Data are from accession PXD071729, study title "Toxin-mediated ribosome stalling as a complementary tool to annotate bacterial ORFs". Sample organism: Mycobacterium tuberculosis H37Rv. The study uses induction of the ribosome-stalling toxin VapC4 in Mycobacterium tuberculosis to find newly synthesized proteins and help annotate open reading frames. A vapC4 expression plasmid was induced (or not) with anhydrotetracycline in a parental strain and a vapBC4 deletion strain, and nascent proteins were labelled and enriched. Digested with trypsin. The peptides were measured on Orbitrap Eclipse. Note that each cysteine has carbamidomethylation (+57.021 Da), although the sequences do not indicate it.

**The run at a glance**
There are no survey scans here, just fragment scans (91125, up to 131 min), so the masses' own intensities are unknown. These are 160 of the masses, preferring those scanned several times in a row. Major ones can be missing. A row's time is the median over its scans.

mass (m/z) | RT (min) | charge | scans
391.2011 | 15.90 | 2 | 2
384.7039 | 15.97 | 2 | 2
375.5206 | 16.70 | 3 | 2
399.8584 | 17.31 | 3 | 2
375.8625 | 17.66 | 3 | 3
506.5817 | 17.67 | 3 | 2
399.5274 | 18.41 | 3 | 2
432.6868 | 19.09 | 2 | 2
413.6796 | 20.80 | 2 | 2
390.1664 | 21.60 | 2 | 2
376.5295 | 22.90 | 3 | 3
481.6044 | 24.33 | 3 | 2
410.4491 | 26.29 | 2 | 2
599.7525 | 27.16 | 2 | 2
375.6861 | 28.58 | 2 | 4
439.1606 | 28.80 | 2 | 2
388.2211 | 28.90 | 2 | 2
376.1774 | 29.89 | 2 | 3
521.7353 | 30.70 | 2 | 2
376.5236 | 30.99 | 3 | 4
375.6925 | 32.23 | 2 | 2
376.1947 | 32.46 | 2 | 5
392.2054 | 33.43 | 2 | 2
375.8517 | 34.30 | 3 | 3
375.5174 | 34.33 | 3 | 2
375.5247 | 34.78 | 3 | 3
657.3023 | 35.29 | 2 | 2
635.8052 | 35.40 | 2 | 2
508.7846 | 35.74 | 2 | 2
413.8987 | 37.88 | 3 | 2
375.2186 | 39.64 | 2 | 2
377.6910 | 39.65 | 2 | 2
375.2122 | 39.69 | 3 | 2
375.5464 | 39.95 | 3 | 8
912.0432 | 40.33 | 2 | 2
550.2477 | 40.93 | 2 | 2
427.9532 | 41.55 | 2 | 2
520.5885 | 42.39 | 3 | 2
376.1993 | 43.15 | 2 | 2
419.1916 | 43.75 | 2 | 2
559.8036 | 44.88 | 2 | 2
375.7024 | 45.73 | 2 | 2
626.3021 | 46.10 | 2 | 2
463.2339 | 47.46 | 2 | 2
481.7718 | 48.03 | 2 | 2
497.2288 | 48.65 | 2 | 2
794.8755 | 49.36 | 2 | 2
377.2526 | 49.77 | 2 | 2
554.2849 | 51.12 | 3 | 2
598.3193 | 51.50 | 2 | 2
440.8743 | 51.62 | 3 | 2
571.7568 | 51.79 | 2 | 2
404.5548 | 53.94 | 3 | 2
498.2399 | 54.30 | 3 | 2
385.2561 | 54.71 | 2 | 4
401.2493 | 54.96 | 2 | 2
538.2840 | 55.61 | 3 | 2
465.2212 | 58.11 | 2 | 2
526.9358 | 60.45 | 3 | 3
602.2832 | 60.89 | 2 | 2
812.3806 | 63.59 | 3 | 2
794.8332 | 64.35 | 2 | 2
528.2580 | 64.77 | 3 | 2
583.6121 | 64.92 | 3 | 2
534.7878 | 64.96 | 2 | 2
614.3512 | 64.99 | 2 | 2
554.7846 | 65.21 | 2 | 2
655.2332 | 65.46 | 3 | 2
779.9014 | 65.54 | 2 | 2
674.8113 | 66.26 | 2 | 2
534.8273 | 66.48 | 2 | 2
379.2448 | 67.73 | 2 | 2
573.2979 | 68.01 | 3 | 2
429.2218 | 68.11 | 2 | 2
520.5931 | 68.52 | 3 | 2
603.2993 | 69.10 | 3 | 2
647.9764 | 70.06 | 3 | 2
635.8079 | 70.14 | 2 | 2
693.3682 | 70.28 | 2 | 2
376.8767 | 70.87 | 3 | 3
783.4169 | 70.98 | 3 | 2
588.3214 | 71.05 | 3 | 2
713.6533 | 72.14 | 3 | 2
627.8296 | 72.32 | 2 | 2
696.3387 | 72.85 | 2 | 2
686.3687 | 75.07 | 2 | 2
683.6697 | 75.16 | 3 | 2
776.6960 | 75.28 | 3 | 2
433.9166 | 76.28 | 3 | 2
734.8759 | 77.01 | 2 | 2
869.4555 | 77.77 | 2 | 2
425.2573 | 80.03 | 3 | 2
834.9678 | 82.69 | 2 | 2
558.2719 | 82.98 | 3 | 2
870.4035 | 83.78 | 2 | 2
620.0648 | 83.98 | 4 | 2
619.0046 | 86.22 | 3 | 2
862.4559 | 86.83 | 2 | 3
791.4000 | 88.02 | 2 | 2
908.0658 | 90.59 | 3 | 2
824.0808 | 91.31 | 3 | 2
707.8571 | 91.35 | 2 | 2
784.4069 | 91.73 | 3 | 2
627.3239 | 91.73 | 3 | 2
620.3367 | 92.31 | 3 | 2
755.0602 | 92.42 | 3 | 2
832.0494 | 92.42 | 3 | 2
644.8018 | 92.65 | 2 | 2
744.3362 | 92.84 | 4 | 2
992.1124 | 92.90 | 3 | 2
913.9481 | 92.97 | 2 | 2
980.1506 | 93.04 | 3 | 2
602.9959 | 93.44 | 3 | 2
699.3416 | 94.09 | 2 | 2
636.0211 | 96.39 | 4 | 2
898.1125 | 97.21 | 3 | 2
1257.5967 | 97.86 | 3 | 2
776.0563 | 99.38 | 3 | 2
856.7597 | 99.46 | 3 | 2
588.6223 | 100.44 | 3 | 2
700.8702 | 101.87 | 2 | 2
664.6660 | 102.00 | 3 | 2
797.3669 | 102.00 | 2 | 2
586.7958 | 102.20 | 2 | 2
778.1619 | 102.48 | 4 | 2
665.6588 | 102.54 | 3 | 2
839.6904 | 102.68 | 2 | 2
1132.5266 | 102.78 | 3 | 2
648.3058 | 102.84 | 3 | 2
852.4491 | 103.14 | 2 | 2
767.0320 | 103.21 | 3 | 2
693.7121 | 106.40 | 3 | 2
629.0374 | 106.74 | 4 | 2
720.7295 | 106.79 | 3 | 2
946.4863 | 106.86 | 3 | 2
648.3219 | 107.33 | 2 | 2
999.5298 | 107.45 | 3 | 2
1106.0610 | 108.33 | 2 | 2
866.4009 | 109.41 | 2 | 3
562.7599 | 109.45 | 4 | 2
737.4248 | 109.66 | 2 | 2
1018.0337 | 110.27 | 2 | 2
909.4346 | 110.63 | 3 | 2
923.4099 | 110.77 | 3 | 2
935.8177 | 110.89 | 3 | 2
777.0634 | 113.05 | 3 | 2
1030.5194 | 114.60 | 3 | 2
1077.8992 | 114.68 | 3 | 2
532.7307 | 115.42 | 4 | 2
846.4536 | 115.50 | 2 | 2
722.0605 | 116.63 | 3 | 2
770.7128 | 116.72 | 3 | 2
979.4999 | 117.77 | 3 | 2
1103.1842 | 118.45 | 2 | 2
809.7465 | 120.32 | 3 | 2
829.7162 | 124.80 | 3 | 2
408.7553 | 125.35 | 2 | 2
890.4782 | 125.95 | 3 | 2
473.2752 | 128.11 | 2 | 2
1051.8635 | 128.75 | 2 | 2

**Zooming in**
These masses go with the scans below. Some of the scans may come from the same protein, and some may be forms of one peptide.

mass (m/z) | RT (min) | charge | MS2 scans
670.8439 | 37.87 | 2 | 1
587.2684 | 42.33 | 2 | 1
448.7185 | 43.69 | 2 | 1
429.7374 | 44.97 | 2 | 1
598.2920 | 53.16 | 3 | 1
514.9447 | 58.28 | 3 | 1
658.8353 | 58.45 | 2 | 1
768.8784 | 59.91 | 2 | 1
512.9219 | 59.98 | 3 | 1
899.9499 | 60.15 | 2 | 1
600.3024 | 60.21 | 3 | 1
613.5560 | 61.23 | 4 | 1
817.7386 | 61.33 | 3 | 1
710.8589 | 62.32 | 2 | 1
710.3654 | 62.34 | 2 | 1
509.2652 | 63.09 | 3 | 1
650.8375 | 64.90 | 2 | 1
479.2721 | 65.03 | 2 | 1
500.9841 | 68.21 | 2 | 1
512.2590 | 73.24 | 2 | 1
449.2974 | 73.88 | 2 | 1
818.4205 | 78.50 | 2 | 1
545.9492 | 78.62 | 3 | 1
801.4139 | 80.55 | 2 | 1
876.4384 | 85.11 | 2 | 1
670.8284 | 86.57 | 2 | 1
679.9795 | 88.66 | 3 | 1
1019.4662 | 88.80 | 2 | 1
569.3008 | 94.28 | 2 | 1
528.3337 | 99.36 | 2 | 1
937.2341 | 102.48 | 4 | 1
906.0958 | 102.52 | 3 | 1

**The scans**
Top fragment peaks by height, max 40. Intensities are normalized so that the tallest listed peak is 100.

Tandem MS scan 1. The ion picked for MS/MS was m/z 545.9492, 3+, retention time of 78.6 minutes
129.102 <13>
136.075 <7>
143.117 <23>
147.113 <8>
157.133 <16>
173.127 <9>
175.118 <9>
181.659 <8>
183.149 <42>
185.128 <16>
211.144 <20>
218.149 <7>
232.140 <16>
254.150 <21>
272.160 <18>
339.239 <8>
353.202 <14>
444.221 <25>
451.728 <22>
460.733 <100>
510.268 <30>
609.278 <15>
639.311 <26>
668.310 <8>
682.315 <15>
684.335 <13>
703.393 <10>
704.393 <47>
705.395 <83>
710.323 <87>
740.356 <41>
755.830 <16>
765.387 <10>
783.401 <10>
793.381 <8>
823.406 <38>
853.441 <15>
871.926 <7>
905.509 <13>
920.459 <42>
Candidate: QQQELGVLTEATYR [very likely, 90%]
What each peak is:
136.075  immonium Y
175.118  y1
510.268  y4
639.311  y5
684.335  b6
740.356  y6
765.387  b7-H2O
783.401  b7
853.441  y7
Probably co-isolated: GIPLTMEMAK [z=2] - y1 147.113, y2 218.149, y5 609.278, y6 710.323, y7 823.406, y8 920.459

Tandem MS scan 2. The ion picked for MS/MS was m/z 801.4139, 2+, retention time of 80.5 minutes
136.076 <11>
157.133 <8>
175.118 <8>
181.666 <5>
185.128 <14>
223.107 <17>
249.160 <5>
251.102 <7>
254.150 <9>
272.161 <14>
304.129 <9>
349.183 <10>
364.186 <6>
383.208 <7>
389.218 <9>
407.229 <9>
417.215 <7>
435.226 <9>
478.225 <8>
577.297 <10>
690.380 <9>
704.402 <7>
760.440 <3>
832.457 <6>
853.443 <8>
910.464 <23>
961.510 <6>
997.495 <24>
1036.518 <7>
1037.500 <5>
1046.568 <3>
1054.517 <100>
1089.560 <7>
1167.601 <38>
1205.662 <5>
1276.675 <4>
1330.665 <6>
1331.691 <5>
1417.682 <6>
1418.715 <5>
Candidate: LASYLGSGYIVESSR [near certain, 99%]
What each peak is:
136.076  immonium Y
157.133  a2
175.118  y1
185.128  b2
223.107  internal SY-CO
251.102  internal SY
254.150  b3-H2O
272.161  b3
349.183  y3
364.186  internal SYL
407.229  a4
417.215  b4-H2O
435.226  b4
478.225  y4
577.297  y5
690.380  y6
853.443  y7
910.464  y8
997.495  y9
1036.518  y10-H2O
1037.500  y10-NH3
1054.517  y10
1167.601  y11
1330.665  y12
1417.682  y13

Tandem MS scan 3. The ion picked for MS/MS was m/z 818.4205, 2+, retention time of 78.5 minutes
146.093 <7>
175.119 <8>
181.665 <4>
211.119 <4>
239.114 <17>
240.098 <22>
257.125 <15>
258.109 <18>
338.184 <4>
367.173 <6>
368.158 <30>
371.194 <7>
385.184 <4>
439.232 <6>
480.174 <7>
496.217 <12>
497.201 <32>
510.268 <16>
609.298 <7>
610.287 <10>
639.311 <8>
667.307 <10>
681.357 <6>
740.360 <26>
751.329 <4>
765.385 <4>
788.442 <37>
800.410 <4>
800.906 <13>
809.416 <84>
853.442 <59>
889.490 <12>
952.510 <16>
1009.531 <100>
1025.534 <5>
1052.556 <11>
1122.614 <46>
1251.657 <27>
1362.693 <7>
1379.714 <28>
Same neutral mass as scan 1, in a different charge state and at about the same time. Shared peaks include scan 1's y1, y4, y5, y6 and y7.
Candidate: QQQELGVLTEATYR [near certain, 99%]
What each peak is:
175.119  y1
239.114  b2-H2O
240.098  b2-NH3
257.125  b2
258.109  internal QE
338.184  y2
367.173  b3-H2O
368.158  b3-NH3
371.194  internal QEL
385.184  b3
439.232  y3
496.217  b4-H2O
497.201  b4-NH3
510.268  y4
609.298  b5-H2O
610.287  b5-NH3
639.311  y5
667.307  b6-NH3
681.357  y12-H2O²⁺
740.360  y6
765.385  b7-H2O
809.416  prec-H2O²⁺
853.442  y7
952.510  y8
1009.531  y9
1122.614  y10
1251.657  y11
1362.693  y12-NH3
1379.714  y12

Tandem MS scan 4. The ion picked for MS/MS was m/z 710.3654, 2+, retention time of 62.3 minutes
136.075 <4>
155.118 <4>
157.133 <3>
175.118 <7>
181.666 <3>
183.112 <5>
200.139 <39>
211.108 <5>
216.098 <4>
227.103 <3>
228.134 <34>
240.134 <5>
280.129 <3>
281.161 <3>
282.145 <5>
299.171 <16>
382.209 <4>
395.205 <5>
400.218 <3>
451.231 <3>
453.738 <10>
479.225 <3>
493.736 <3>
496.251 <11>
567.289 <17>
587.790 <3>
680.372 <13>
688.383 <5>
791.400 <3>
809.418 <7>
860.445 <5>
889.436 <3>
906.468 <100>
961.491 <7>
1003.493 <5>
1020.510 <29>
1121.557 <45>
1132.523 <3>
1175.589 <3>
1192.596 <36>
Candidate: NLATNPEIATGYR [near certain, 99%]
What each peak is:
136.075  immonium Y
175.118  y1
200.139  a2
211.108  b2-NH3
216.098  internal TN
227.103  internal PE
228.134  b2
281.161  b3-H2O
282.145  b3-NH3
299.171  b3
382.209  b4-H2O
395.205  y3
400.218  b4
453.738  y8²⁺
479.225  y4-NH3
496.251  y4
567.289  y5
680.372  y6
791.400  y7-H2O
809.418  y7
889.436  y8-NH3
906.468  y8
1003.493  y9-NH3
1020.510  y9
1121.557  y10
1192.596  y11

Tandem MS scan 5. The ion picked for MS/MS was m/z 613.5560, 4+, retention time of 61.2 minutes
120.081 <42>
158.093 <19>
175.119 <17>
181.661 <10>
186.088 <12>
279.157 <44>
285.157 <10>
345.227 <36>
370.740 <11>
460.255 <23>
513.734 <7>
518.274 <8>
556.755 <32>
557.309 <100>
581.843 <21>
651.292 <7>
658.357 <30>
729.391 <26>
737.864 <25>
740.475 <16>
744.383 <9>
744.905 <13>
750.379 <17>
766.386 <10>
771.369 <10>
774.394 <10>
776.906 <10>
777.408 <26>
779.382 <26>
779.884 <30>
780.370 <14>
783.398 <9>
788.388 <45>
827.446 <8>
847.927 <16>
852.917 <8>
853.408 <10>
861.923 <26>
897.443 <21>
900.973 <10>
Candidate: NAQEAHEAIRPAGETFATPDAVR [near certain, 99%]
What each peak is:
120.081  immonium F
158.093  a2
175.119  y1
186.088  b2
279.157  y5²⁺
345.227  y3
460.255  y4
557.309  y5
651.292  b6
658.357  y6
729.391  y7
737.864  b14²⁺
744.383  y14²⁺
779.382  b15-H2O²⁺
779.884  b15-NH3²⁺
788.388  b15²⁺
827.446  y16-H2O²⁺
852.917  b16-H2O²⁺
853.408  b16-NH3²⁺
861.923  b16²⁺
897.443  b17²⁺
900.973  y17²⁺

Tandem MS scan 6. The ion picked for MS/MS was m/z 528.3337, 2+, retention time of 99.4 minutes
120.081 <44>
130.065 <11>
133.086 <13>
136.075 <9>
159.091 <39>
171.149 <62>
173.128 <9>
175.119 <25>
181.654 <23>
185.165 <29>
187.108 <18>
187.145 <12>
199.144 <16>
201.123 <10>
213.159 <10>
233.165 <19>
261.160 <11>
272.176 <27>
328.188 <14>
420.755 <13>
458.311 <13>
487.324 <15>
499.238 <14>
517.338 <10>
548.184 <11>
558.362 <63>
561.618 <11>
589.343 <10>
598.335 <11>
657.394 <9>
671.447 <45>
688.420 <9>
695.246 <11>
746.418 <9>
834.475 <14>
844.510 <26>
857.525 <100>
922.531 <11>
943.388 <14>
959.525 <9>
Candidate: VVWIAGGLLK [very likely, 90%]
What each peak is:
159.091  immonium W
171.149  a2
199.144  b2
420.755  y8-NH3²⁺
487.324  y5
558.362  y6
671.447  y7
857.525  y8

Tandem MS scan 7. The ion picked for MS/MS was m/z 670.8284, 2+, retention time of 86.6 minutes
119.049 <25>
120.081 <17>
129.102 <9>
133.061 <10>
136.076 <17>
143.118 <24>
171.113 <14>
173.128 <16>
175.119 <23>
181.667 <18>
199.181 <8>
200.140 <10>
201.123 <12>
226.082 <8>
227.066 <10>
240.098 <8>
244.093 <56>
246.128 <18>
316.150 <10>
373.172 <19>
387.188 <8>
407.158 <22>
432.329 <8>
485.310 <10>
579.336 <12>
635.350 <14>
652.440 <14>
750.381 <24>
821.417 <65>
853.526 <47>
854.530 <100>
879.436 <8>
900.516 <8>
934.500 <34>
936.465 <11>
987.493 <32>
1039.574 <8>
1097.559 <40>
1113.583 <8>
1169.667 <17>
Candidate: DQYIADVDFVR [near certain, 99%]
What each peak is:
120.081  immonium F
136.076  immonium Y
175.119  y1
226.082  b2-H2O
227.066  b2-NH3
244.093  b2
407.158  b3
635.350  y5
750.381  y6
821.417  y7
934.500  y8
1097.559  y9

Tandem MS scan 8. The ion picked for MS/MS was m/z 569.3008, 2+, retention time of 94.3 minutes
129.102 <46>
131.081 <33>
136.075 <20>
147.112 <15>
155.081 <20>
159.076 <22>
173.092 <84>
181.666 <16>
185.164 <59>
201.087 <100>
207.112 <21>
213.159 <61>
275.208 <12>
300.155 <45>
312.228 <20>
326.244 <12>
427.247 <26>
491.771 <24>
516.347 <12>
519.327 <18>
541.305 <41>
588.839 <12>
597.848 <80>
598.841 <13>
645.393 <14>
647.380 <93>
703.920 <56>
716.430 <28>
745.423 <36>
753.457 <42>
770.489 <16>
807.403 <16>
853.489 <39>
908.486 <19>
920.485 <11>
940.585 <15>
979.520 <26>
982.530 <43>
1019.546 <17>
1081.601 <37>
Candidate: SAAYWDILAK [very likely, 90%]
What each peak is:
129.102  y1-H2O
131.081  a2
136.075  immonium Y
147.112  y1
159.076  b2
745.423  y6
908.486  y7
979.520  y8
Probably co-isolated: AEVLVLVEHAEGALKK [z=3] - b2 201.087, y2 275.208, b3 300.155, y5 516.347, y6 645.393, y7 716.430, y8 853.489, y9 982.530, y10 1081.601

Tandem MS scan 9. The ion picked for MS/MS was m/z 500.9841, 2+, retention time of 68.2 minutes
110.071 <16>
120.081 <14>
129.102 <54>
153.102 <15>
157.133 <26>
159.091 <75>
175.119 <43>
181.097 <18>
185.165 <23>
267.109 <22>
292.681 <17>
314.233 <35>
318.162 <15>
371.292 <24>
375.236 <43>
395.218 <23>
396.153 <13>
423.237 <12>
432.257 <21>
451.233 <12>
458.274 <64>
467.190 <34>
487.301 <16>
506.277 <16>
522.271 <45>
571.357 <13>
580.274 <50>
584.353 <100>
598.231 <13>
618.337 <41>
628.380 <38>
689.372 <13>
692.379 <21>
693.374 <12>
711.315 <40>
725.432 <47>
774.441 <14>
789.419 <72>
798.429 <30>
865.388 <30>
Candidate: unknown

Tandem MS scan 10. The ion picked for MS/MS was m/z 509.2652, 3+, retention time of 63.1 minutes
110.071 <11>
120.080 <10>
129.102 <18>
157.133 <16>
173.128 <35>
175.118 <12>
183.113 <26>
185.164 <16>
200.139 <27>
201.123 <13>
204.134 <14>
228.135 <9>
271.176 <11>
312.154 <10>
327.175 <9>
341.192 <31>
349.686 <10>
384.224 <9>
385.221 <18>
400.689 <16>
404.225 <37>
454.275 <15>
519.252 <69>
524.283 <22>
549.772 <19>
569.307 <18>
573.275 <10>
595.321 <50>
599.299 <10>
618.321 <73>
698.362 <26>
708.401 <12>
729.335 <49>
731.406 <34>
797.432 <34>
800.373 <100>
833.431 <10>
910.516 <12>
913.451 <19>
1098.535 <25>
Candidate: QVTVGGAIACDIHGK [near certain, 99%]
What each peak is:
110.071  immonium H
129.102  y1-H2O
173.128  internal VT-CO
183.113  internal VT-H2O
200.139  a2
201.123  internal VT
204.134  y2
228.135  b2
312.154  b3-NH3
341.192  y3
400.689  y7²⁺
454.275  y4
524.283  b6-H2O
549.772  y11²⁺
569.307  y5
595.321  b7-H2O
599.299  y12²⁺
708.401  b8-H2O
729.335  y6
800.373  y7
913.451  y8
1098.535  y11
Probably co-isolated: AKHFDVVIVDTAGR [z=3] - y1 175.118, y4 404.225, y5 519.252, y6 618.321, b6 698.362, y7 731.406, b7 797.432, b8 910.516

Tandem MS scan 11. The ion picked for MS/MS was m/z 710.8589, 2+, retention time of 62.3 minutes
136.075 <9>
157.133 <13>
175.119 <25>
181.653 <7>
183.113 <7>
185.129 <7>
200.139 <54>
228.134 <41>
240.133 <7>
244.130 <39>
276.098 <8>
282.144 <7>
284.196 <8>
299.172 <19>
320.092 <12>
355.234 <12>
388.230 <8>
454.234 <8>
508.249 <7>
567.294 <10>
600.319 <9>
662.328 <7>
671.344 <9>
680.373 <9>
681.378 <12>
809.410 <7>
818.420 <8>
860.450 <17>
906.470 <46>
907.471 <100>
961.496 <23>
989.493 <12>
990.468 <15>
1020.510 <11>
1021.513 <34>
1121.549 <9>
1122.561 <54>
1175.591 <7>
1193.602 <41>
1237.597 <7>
Compared with scan 4, the neutral mass is about 0.99 Da heavier. Recurring here: that scan's b2, b3, y1, y5, y6, y7 and y8. Shifted by that mass: scan 4's y9 to 1021.513, y10 to 1122.561, y11 to 1193.602.
Candidate: NLATN[+0.9840]PEIATGYR [near certain, 98%]
What each peak is:
136.075  immonium Y
157.133  internal LA-CO
175.119  y1
185.129  internal LA
200.139  a2
228.134  b2
282.144  b3-NH3
299.172  b3
567.294  y5
680.373  y6
809.410  y7
906.470  y8
1021.513  y9
1122.561  y10
1175.591  y11-H2O
1193.602  y11

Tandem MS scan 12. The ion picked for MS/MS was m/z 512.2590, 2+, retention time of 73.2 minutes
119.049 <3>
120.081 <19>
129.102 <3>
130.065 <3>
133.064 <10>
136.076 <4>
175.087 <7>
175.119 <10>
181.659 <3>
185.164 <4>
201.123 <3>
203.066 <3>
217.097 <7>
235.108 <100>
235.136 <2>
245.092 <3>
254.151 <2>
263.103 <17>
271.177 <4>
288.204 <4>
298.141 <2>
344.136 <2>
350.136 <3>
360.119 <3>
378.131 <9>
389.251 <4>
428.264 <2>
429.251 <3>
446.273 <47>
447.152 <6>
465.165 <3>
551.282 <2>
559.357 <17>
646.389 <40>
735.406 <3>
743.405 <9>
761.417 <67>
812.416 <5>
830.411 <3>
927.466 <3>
Candidate: DFDSLGTLR [near certain, 99%]
What each peak is:
120.081  immonium F
175.119  y1
201.123  internal SL
203.066  internal DS
235.108  a2
245.092  b2-H2O
263.103  b2
271.177  y2-NH3
288.204  y2
350.136  a3
360.119  b3-H2O
378.131  b3
389.251  y3
428.264  y4-H2O
429.251  y4-NH3
446.273  y4
447.152  b4-H2O
465.165  b4
559.357  y5
646.389  y6
743.405  y7-H2O
761.417  y7

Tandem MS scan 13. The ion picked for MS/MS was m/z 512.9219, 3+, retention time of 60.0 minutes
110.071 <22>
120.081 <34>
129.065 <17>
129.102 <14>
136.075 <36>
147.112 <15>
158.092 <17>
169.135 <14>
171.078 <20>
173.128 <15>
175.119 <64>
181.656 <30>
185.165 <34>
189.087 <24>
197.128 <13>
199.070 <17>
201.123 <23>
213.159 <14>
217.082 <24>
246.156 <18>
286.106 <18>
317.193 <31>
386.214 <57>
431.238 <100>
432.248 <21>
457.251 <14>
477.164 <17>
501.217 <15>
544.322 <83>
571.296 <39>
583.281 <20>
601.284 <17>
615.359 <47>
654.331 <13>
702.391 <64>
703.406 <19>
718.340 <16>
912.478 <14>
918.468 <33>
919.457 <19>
Candidate: TDSTTLSESAINAAR [near certain, 99%]
What each peak is:
158.092  y1-NH3
173.128  internal LS-CO
175.119  y1
189.087  a2
199.070  b2-H2O
201.123  internal LS
217.082  b2
246.156  y2
286.106  b3-H2O
317.193  y3
431.238  y4
544.322  y5
601.284  b6-H2O
615.359  y6
702.391  y7
918.468  y9

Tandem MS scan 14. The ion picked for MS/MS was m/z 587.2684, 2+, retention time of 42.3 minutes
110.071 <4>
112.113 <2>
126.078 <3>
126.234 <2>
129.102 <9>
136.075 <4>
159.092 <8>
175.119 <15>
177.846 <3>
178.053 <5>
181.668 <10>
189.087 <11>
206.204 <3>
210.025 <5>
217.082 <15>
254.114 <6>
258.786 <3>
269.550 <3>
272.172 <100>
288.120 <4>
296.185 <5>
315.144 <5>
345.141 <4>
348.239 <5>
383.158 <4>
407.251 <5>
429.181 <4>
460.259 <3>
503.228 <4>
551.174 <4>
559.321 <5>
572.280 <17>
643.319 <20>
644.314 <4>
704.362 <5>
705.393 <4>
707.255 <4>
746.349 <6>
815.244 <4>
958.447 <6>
Candidate: SEAGWAGGADPR [near certain, 99%]
What each peak is:
159.092  immonium W
175.119  y1
189.087  a2
217.082  b2
272.172  y2
288.120  b3
315.144  internal AGW
345.141  b4
572.280  y6
643.319  y7

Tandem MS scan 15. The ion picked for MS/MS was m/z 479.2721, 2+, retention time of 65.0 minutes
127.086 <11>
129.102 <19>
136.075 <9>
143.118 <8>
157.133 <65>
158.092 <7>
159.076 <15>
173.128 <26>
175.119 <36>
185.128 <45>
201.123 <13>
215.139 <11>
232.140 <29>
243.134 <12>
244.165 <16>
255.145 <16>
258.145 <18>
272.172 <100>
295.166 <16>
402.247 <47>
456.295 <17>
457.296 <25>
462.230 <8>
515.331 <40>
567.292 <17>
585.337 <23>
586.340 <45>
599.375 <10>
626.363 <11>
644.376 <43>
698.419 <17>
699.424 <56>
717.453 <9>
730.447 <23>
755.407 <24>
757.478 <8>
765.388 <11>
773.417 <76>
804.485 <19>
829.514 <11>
Candidate: ALEELGIGR [near certain, 99%]
What each peak is:
157.133  a2
158.092  y1-NH3
175.119  y1
185.128  b2
215.139  internal LE-CO
232.140  y2
243.134  internal LE
402.247  y4
515.331  y5
626.363  y6-H2O
644.376  y6
755.407  y7-H2O
773.417  y7

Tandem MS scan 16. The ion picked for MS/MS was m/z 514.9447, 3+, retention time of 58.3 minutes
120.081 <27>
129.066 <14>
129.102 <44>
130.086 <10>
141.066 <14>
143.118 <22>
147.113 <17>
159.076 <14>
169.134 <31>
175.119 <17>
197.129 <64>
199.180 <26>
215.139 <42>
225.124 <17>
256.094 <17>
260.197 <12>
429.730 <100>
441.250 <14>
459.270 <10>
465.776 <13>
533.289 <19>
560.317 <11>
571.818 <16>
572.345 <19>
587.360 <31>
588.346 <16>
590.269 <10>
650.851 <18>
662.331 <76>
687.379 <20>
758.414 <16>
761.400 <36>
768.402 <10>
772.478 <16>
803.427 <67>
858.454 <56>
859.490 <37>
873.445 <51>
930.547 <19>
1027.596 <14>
Candidate: ELGTDPASGKPMVIK [near certain, 99%]
What each peak is:
129.102  y1-H2O
130.086  y1-NH3
147.113  y1
215.139  a2
225.124  b2-H2O
260.197  y2
441.250  internal PASGK
465.776  y9²⁺
571.818  y11²⁺
587.360  y5
650.851  y13²⁺
772.478  y7
930.547  y9
1027.596  y10
Probably co-isolated: AVPVEQMVR [z=2] - y1 175.119, y4 533.289, y5 662.331, y6 761.400, y7 858.454

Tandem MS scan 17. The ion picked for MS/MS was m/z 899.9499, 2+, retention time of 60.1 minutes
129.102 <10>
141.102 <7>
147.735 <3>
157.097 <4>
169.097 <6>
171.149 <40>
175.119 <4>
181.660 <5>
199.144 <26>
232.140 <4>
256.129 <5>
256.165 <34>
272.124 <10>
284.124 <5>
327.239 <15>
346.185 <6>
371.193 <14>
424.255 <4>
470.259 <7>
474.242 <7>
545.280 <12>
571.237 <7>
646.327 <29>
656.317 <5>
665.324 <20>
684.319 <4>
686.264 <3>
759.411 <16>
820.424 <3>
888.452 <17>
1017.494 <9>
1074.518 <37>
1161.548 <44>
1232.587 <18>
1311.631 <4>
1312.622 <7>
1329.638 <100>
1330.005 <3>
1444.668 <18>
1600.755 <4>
Candidate: VVGVDPASGEEITAQNGR [near certain, 99%]
What each peak is:
129.102  internal VG-CO
141.102  internal PA-CO
157.097  internal VG
169.097  internal PA
171.149  a2
175.119  y1
199.144  b2
232.140  y2
256.129  internal PAS
256.165  b3
272.124  internal GVD
284.124  internal DPA
346.185  y3
371.193  internal VGVD
470.259  b5
474.242  y4
545.280  y5
571.237  internal PASGEE
646.327  y6
656.317  y13-H2O²⁺
665.324  y13²⁺
759.411  y7
888.452  y8
1017.494  y9
1074.518  y10
1161.548  y11
1232.587  y12
1311.631  y13-H2O
1312.622  y13-NH3
1329.638  y13
1444.668  y14
1600.755  y16

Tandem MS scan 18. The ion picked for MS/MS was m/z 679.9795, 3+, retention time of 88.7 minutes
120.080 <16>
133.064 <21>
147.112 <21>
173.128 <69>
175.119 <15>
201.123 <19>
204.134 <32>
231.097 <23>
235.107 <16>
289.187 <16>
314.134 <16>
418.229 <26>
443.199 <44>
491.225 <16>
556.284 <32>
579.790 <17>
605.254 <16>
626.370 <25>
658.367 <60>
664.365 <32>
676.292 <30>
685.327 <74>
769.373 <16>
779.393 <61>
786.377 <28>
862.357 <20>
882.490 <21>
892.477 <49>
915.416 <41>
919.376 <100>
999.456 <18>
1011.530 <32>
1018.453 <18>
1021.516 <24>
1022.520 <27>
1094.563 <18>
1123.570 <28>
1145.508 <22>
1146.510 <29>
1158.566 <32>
Candidate: AYVETVDELVGGEADDAER [very likely, 90%]
What each peak is:
175.119  y1
235.107  b2
605.254  y5
676.292  y6
862.357  y8
919.376  y9
1018.453  y10
1158.566  b11-H2O
Probably co-isolated: RGNDLETETELDFVEAAK [z=3] - y1 147.112, y3 289.187, y4 418.229, b4 443.199, b5 556.284, y6 664.365, b6 685.327, y7 779.393, b7 786.377, y8 892.477, b8 915.416, y9 1021.516, b10 1145.508

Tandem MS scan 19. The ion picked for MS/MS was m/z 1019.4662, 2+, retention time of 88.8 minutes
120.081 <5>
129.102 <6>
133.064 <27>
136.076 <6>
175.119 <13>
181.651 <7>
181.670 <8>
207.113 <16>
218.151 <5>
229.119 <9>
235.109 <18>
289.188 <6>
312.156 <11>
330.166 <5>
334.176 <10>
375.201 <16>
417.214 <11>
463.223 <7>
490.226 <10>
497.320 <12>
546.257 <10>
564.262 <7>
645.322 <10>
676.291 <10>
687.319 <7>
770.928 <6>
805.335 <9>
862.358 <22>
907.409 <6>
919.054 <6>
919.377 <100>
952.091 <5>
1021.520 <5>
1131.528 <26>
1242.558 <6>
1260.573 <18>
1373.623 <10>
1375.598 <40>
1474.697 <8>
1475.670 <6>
The same neutral mass as scan 18, at another charge and at about the same time. Shared peaks include scan 18's b2, y1, y6, y8 and y9.
Candidate: AYVETVDELVGGEADDAER [near certain, 99%]
What each peak is:
136.076  immonium Y
175.119  y1
207.113  a2
229.119  internal VE
235.109  b2
312.156  internal VET-H2O
330.166  internal VET
334.176  b3
375.201  y3
463.223  b4
490.226  y4
546.257  b5-H2O
564.262  b5
645.322  b6-H2O
676.291  y6
805.335  y7
862.358  y8
907.409  b8
919.377  y9
1131.528  y11
1242.558  y12-H2O
1260.573  y12
1375.598  y13

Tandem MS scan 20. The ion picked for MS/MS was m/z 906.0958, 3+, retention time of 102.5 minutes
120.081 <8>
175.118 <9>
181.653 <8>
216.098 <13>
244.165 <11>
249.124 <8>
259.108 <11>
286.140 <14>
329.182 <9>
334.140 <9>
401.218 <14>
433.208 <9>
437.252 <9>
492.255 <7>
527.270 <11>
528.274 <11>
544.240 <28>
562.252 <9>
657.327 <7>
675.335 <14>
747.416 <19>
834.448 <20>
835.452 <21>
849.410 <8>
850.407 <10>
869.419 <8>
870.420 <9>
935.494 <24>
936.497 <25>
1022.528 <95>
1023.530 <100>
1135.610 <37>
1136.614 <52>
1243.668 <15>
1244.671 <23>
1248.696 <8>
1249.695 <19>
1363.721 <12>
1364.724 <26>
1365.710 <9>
Candidate: unknown

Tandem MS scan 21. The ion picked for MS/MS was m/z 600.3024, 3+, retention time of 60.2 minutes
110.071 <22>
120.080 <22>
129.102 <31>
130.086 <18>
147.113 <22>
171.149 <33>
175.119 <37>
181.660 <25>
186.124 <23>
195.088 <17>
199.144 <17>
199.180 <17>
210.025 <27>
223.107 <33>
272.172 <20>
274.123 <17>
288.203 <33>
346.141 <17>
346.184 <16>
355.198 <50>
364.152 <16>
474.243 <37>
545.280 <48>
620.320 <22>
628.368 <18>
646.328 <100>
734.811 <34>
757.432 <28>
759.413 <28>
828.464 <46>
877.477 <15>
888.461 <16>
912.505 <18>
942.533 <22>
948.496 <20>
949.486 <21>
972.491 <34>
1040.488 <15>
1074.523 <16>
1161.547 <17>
Same neutral mass as scan 17, in a different charge state and at about the same time. Shared peaks include scan 17's y3, y4, y5, y6, y7, y8, y10 and y11.
Candidate: VVGVDPASGEEITAQNGR [near certain, 99%]
What each peak is:
171.149  a2
175.119  y1
199.144  b2
346.184  y3
474.243  y4
545.280  y5
646.328  y6
759.413  y7
888.461  y8
1040.488  b11
1074.523  y10
1161.547  y11

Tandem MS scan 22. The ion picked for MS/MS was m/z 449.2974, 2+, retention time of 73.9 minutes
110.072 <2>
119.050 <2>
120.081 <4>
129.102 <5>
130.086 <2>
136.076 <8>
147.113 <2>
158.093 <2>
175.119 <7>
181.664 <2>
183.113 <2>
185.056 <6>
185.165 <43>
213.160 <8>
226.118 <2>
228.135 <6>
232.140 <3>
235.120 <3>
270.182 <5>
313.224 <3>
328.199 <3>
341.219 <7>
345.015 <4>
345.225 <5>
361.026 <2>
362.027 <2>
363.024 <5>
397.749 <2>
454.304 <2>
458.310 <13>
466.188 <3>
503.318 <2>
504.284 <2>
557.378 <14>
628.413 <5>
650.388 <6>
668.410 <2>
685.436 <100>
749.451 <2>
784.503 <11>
Candidate: LVGAVLIGR [near certain, 99%]
What each peak is:
158.093  y1-NH3
175.119  y1
185.165  a2
213.160  b2
228.135  internal VGA
232.140  y2
270.182  b3
313.224  a4
328.199  y3-NH3
341.219  b4
345.225  y3
458.310  y4
557.378  y5
628.413  y6
668.410  y7-NH3
685.436  y7
784.503  y8

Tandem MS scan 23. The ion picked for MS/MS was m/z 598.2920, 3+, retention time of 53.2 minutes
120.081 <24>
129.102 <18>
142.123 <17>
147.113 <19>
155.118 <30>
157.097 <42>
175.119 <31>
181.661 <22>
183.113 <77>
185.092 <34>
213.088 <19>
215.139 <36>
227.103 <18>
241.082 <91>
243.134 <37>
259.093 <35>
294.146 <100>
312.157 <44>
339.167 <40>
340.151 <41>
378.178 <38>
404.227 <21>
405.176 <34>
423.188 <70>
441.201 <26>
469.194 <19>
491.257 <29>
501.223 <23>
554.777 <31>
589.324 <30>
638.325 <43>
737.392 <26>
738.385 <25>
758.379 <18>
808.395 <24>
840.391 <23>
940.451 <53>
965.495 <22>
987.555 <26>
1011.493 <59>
Candidate: ITGM[+15.9949]SGHQEVVFSATGR [near certain, 99%]
What each peak is:
120.081  immonium F
175.119  y1
215.139  b2
404.227  y4
491.257  y5
638.325  y6
737.392  y7
808.395  y16-CH4SO²⁺
840.391  y16²⁺
965.495  y9

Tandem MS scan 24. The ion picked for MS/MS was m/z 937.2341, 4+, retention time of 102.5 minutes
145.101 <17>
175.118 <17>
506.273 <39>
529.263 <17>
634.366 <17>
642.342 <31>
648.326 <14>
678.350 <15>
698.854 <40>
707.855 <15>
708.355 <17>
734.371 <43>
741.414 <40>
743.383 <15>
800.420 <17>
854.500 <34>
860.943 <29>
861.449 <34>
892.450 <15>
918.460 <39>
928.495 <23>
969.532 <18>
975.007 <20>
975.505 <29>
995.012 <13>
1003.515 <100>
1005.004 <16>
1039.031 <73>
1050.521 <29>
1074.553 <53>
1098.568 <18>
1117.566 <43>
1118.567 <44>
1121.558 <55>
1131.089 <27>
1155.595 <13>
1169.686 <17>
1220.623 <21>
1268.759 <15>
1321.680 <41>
Candidate: KGDEVIVLDEGSATALAAGLDGTQLTVASAEEKPYAR [near certain, 99%]
What each peak is:
175.118  y1
506.273  y4
529.263  b5
634.366  y5
642.342  b6
648.326  b13-H2O²⁺
698.854  b14-H2O²⁺
707.855  b14²⁺
708.355  b14²⁺ isotope
734.371  b15-H2O²⁺
741.414  b7
743.383  b15²⁺
854.500  b8
860.943  y16²⁺
861.449  y16²⁺ isotope
892.450  y7
918.460  y17²⁺
969.532  b9
975.007  y18²⁺
975.505  y18²⁺ isotope
995.012  y19-NH3²⁺
1003.515  y19²⁺
1005.004  b21-NH3²⁺
1039.031  y20²⁺
1050.521  y9
1074.553  y21²⁺
1098.568  b10
1121.558  y10
1131.089  y22²⁺
1155.595  b11
1220.623  y11
1321.680  y12

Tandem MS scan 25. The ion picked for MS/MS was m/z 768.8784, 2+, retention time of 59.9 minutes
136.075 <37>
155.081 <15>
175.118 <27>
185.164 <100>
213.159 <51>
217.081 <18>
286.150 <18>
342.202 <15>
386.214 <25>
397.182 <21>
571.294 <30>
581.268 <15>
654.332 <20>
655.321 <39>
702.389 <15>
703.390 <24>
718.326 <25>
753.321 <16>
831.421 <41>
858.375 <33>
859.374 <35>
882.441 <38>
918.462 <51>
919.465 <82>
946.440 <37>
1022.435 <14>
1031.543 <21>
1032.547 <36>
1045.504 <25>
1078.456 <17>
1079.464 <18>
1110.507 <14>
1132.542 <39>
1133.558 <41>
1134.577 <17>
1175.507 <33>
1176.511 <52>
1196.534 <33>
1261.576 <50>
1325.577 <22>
The same neutral mass as scan 13, at another charge and at about the same time. Recurring here: that scan's b2, y1, y7 and y9.
Candidate: TDSTTLSESAINAAR [very likely, 90%]
What each peak is:
175.118  y1
217.081  b2
702.389  y7
831.421  y8
918.462  y9
1031.543  y10
Probably co-isolated: IVESYDLM[+15.9949]NAGGPR [z=2] - b2 213.159, b3 342.202, y4 386.214, y6 571.294, y7 718.326, y9 946.440, y11 1196.534, y12 1325.577

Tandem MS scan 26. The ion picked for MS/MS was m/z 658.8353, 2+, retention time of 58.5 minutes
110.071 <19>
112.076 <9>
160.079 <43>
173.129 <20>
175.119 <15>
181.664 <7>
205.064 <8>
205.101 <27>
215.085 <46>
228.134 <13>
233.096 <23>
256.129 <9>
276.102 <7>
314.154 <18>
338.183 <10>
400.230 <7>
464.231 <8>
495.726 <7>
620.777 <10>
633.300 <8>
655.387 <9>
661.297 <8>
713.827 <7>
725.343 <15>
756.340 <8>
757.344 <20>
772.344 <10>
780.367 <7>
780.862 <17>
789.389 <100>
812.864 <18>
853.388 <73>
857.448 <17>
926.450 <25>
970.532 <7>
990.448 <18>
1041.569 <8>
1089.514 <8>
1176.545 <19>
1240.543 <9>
Candidate: M[+15.9949]GAAISDAAPQLR [very likely, 90%]
What each peak is:
175.119  y1
205.064  b2
276.102  b3
655.387  y6
857.448  y8
970.532  y9
1041.569  y10
Probably co-isolated: MTVQSSVSYHPYEM[+15.9949]AAR [z=3] - b2 233.096, y4 464.231, y7 853.388, y8 990.448, y10 1240.543

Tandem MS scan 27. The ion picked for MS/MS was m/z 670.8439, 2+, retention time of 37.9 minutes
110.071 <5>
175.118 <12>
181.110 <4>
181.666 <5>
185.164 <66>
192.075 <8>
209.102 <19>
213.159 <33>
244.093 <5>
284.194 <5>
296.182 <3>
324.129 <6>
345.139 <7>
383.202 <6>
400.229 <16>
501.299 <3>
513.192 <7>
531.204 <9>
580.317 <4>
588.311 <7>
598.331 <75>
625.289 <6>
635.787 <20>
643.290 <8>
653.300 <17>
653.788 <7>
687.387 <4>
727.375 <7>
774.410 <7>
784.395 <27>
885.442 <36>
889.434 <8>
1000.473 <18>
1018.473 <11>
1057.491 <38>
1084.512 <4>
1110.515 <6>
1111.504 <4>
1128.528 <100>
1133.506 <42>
Candidate: LVAGDTGEPTPQR [near certain, 99%]
What each peak is:
175.118  y1
185.164  a2
213.159  b2
244.093  internal AGD
284.194  b3
345.139  internal AGDT
383.202  y3-NH3
400.229  y3
580.317  y5-H2O
598.331  y5
727.375  y6
784.395  y7
885.442  y8
1000.473  y9
1057.491  y10
1110.515  y11-H2O
1111.504  y11-NH3
1128.528  y11
Probably co-isolated: AHDEDSVAGIGDR [z=2] - b2 209.102, b3 324.129, y6 588.311, y8 774.410, y9 889.434, y11 1133.506

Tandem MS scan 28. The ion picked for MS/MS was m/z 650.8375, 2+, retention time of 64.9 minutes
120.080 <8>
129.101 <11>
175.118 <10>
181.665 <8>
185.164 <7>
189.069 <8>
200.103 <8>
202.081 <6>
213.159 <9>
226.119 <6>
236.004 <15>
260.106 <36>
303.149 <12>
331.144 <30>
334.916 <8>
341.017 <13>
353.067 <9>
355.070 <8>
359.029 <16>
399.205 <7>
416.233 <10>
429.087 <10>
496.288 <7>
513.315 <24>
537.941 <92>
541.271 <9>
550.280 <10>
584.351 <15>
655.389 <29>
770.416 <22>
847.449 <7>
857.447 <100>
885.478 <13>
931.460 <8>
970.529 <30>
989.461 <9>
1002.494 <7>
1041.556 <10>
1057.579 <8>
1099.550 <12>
Relative to scan 26, the neutral mass is about 16.00 Da lighter. Recurring here: scan 26's y1, y6, y8 and y9. Shifted by that mass: scan 26's b2 to 189.069, b3 to 260.106.
Candidate: MGAAISDAAPQLR [near certain, 99%]
What each peak is:
175.118  y1
189.069  b2
200.103  internal GAA
226.119  internal PQ
260.106  b3
303.149  a4
331.144  b4
496.288  y4-NH3
513.315  y4
584.351  y5
655.389  y6
770.416  y7
857.447  y8
970.529  y9

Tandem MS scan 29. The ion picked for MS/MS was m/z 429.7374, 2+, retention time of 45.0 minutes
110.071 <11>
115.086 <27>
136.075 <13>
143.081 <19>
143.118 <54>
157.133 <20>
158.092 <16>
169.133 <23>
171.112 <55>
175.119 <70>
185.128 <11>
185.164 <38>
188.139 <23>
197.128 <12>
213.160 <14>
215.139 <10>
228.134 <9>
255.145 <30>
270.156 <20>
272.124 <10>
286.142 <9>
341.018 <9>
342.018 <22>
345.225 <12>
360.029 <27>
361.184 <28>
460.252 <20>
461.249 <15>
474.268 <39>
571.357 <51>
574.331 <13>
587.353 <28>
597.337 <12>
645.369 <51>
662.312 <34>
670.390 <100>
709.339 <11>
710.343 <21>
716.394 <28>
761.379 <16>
Candidate: AAELLADR [near certain, 99%]
What each peak is:
115.086  a2
143.081  b2
158.092  y1-NH3
175.119  y1
272.124  b3
361.184  y3
474.268  y4
587.353  y5
716.394  y6

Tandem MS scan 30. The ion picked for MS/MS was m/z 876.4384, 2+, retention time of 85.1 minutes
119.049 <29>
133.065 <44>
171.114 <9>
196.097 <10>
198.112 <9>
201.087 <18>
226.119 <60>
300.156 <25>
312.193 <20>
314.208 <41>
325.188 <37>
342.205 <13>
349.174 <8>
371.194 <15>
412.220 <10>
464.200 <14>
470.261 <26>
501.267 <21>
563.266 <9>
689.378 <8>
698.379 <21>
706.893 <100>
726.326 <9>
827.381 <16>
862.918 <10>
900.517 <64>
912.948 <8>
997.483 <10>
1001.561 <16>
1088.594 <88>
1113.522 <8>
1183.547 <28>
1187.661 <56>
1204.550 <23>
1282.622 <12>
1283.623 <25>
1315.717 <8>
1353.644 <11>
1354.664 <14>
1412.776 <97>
Candidate: AEVVAVADGITYVDDSK [near certain, 99%]
What each peak is:
201.087  b2
300.156  b3
349.174  y3
464.200  y4
470.261  b5
563.266  y5
726.326  y6
827.381  y7
997.483  y9
1183.547  y11
1282.622  y12
1353.644  y13

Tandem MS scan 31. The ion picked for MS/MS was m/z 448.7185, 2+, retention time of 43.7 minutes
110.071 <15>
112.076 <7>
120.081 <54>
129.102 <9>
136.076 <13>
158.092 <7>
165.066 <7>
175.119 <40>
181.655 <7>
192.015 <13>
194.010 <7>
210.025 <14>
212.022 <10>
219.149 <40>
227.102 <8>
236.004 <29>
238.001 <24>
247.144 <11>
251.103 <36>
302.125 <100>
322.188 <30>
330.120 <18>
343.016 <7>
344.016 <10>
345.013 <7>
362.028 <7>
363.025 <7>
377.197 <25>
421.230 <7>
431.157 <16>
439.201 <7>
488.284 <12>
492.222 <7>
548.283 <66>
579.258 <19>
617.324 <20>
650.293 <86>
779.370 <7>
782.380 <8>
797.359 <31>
Candidate: VFASDMAR [near certain, 99%]
What each peak is:
120.081  immonium F
158.092  y1-NH3
175.119  y1
219.149  a2
247.144  b2
377.197  y3
492.222  y4
579.258  y5
650.293  y6
797.359  y7

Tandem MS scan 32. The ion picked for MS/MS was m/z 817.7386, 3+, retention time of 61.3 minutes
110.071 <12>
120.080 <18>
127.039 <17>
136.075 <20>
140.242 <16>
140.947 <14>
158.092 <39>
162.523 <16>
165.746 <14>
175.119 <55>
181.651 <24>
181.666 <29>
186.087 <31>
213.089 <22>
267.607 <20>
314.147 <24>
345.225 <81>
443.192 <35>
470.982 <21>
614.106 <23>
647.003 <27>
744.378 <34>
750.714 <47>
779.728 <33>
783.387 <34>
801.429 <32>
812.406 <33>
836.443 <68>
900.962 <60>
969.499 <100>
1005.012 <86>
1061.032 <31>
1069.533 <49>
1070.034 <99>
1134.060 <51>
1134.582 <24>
Same neutral mass as scan 5, at another charge and at about the same time. Shared peaks include that scan's b2, y1, y3, y14²⁺ and y17²⁺.
Candidate: NAQEAHEAIRPAGETFATPDAVR [very likely, 90%]
What each peak is:
110.071  immonium H
120.080  immonium F
158.092  a2
175.119  y1
186.087  b2
213.089  internal PD
314.147  b3
345.225  y3
443.192  b4
744.378  y14²⁺
779.728  y22³⁺
836.443  y16²⁺
900.962  y17²⁺
969.499  y18²⁺
1005.012  y19²⁺
1061.032  y20-NH3²⁺
1069.533  y20²⁺
1070.034  y20²⁺ isotope

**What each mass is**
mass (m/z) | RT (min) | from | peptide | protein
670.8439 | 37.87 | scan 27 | LVAGDTGEPTPQR | topA
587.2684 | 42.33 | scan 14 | SEAGWAGGADPR | ggtB
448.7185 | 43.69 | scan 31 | VFASDMAR | dprE1
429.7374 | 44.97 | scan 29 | AAELLADR | topA
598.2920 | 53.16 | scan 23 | ITGM[+15.9949]SGHQEVVFSATGR | topA
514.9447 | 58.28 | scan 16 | ELGTDPASGKPMVIK | topA
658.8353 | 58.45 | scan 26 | M[+15.9949]GAAISDAAPQLR | ggtB
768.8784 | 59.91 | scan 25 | TDSTTLSESAINAAR | topA
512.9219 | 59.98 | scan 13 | TDSTTLSESAINAAR | topA
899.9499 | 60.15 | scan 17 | VVGVDPASGEEITAQNGR | topA
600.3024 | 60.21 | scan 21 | VVGVDPASGEEITAQNGR | topA
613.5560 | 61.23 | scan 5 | NAQEAHEAIRPAGETFATPDAVR | topA
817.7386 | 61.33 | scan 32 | NAQEAHEAIRPAGETFATPDAVR | topA
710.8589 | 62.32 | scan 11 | NLATN[+0.9840]PEIATGYR | ggtB
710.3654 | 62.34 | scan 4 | NLATNPEIATGYR | ggtB
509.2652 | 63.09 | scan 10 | QVTVGGAIACDIHGK | dprE1
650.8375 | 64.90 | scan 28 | MGAAISDAAPQLR | ggtB
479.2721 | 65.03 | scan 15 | ALEELGIGR | topA
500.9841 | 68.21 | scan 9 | not assigned | -
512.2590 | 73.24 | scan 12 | DFDSLGTLR | topA
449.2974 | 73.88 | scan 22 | LVGAVLIGR | murD
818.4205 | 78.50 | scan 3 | QQQELGVLTEATYR | Rv1762c
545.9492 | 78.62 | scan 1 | QQQELGVLTEATYR | Rv1762c
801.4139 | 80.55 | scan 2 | LASYLGSGYIVESSR | topA
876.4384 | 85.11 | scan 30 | AEVVAVADGITYVDDSK | murD
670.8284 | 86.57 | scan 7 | DQYIADVDFVR | ggtB
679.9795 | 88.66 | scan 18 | AYVETVDELVGGEADDAER | topA
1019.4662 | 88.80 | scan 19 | AYVETVDELVGGEADDAER | topA
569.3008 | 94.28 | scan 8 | SAAYWDILAK | topA
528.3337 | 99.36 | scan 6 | VVWIAGGLLK | murD
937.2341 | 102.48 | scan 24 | KGDEVIVLDEGSATALAAGLDGTQLTVASAEEKPYAR | topA
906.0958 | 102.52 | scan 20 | not assigned | -

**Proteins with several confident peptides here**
- Scans 2, 5, 8, 12, 13, 15, 16, 17, 18, 19, 21, 23, 24, 25, 27, 29 and 32: 13 peptides of DNA topoisomerase 1 (topA, P9WG49). These scans cover residues 32-46, 215-224, 256-301, 345-359, 384-406, 444-460, 470-488, 525-533, 669-681, 789-806, 856-870 and 901-908 of its 934 residues.
- Scans 4, 7, 11, 14, 26 and 28: 4 peptides of Probable gamma-glutamyltranspeptidase GgtB (Gamma-glutamyltransferase) (Glutamyl transpeptidase) (ggtB, P71750). These scans cover residues 57-69, 222-234, 385-395 and 622-633 of its 643 residues.
- Scans 6, 22 and 30: 3 peptides of UDP-N-acetylmuramoylalanine--D-glutamate ligase (murD, P9WJL5). These scans cover residues 325-341, 358-367 and 382-390 of its 496 residues.
- Scans 10 and 31: 2 peptides of Decaprenylphosphoryl-beta-D-ribose oxidase (dprE1, P9WJF1). These scans cover residues 120-134 and 449-456 of its 461 residues.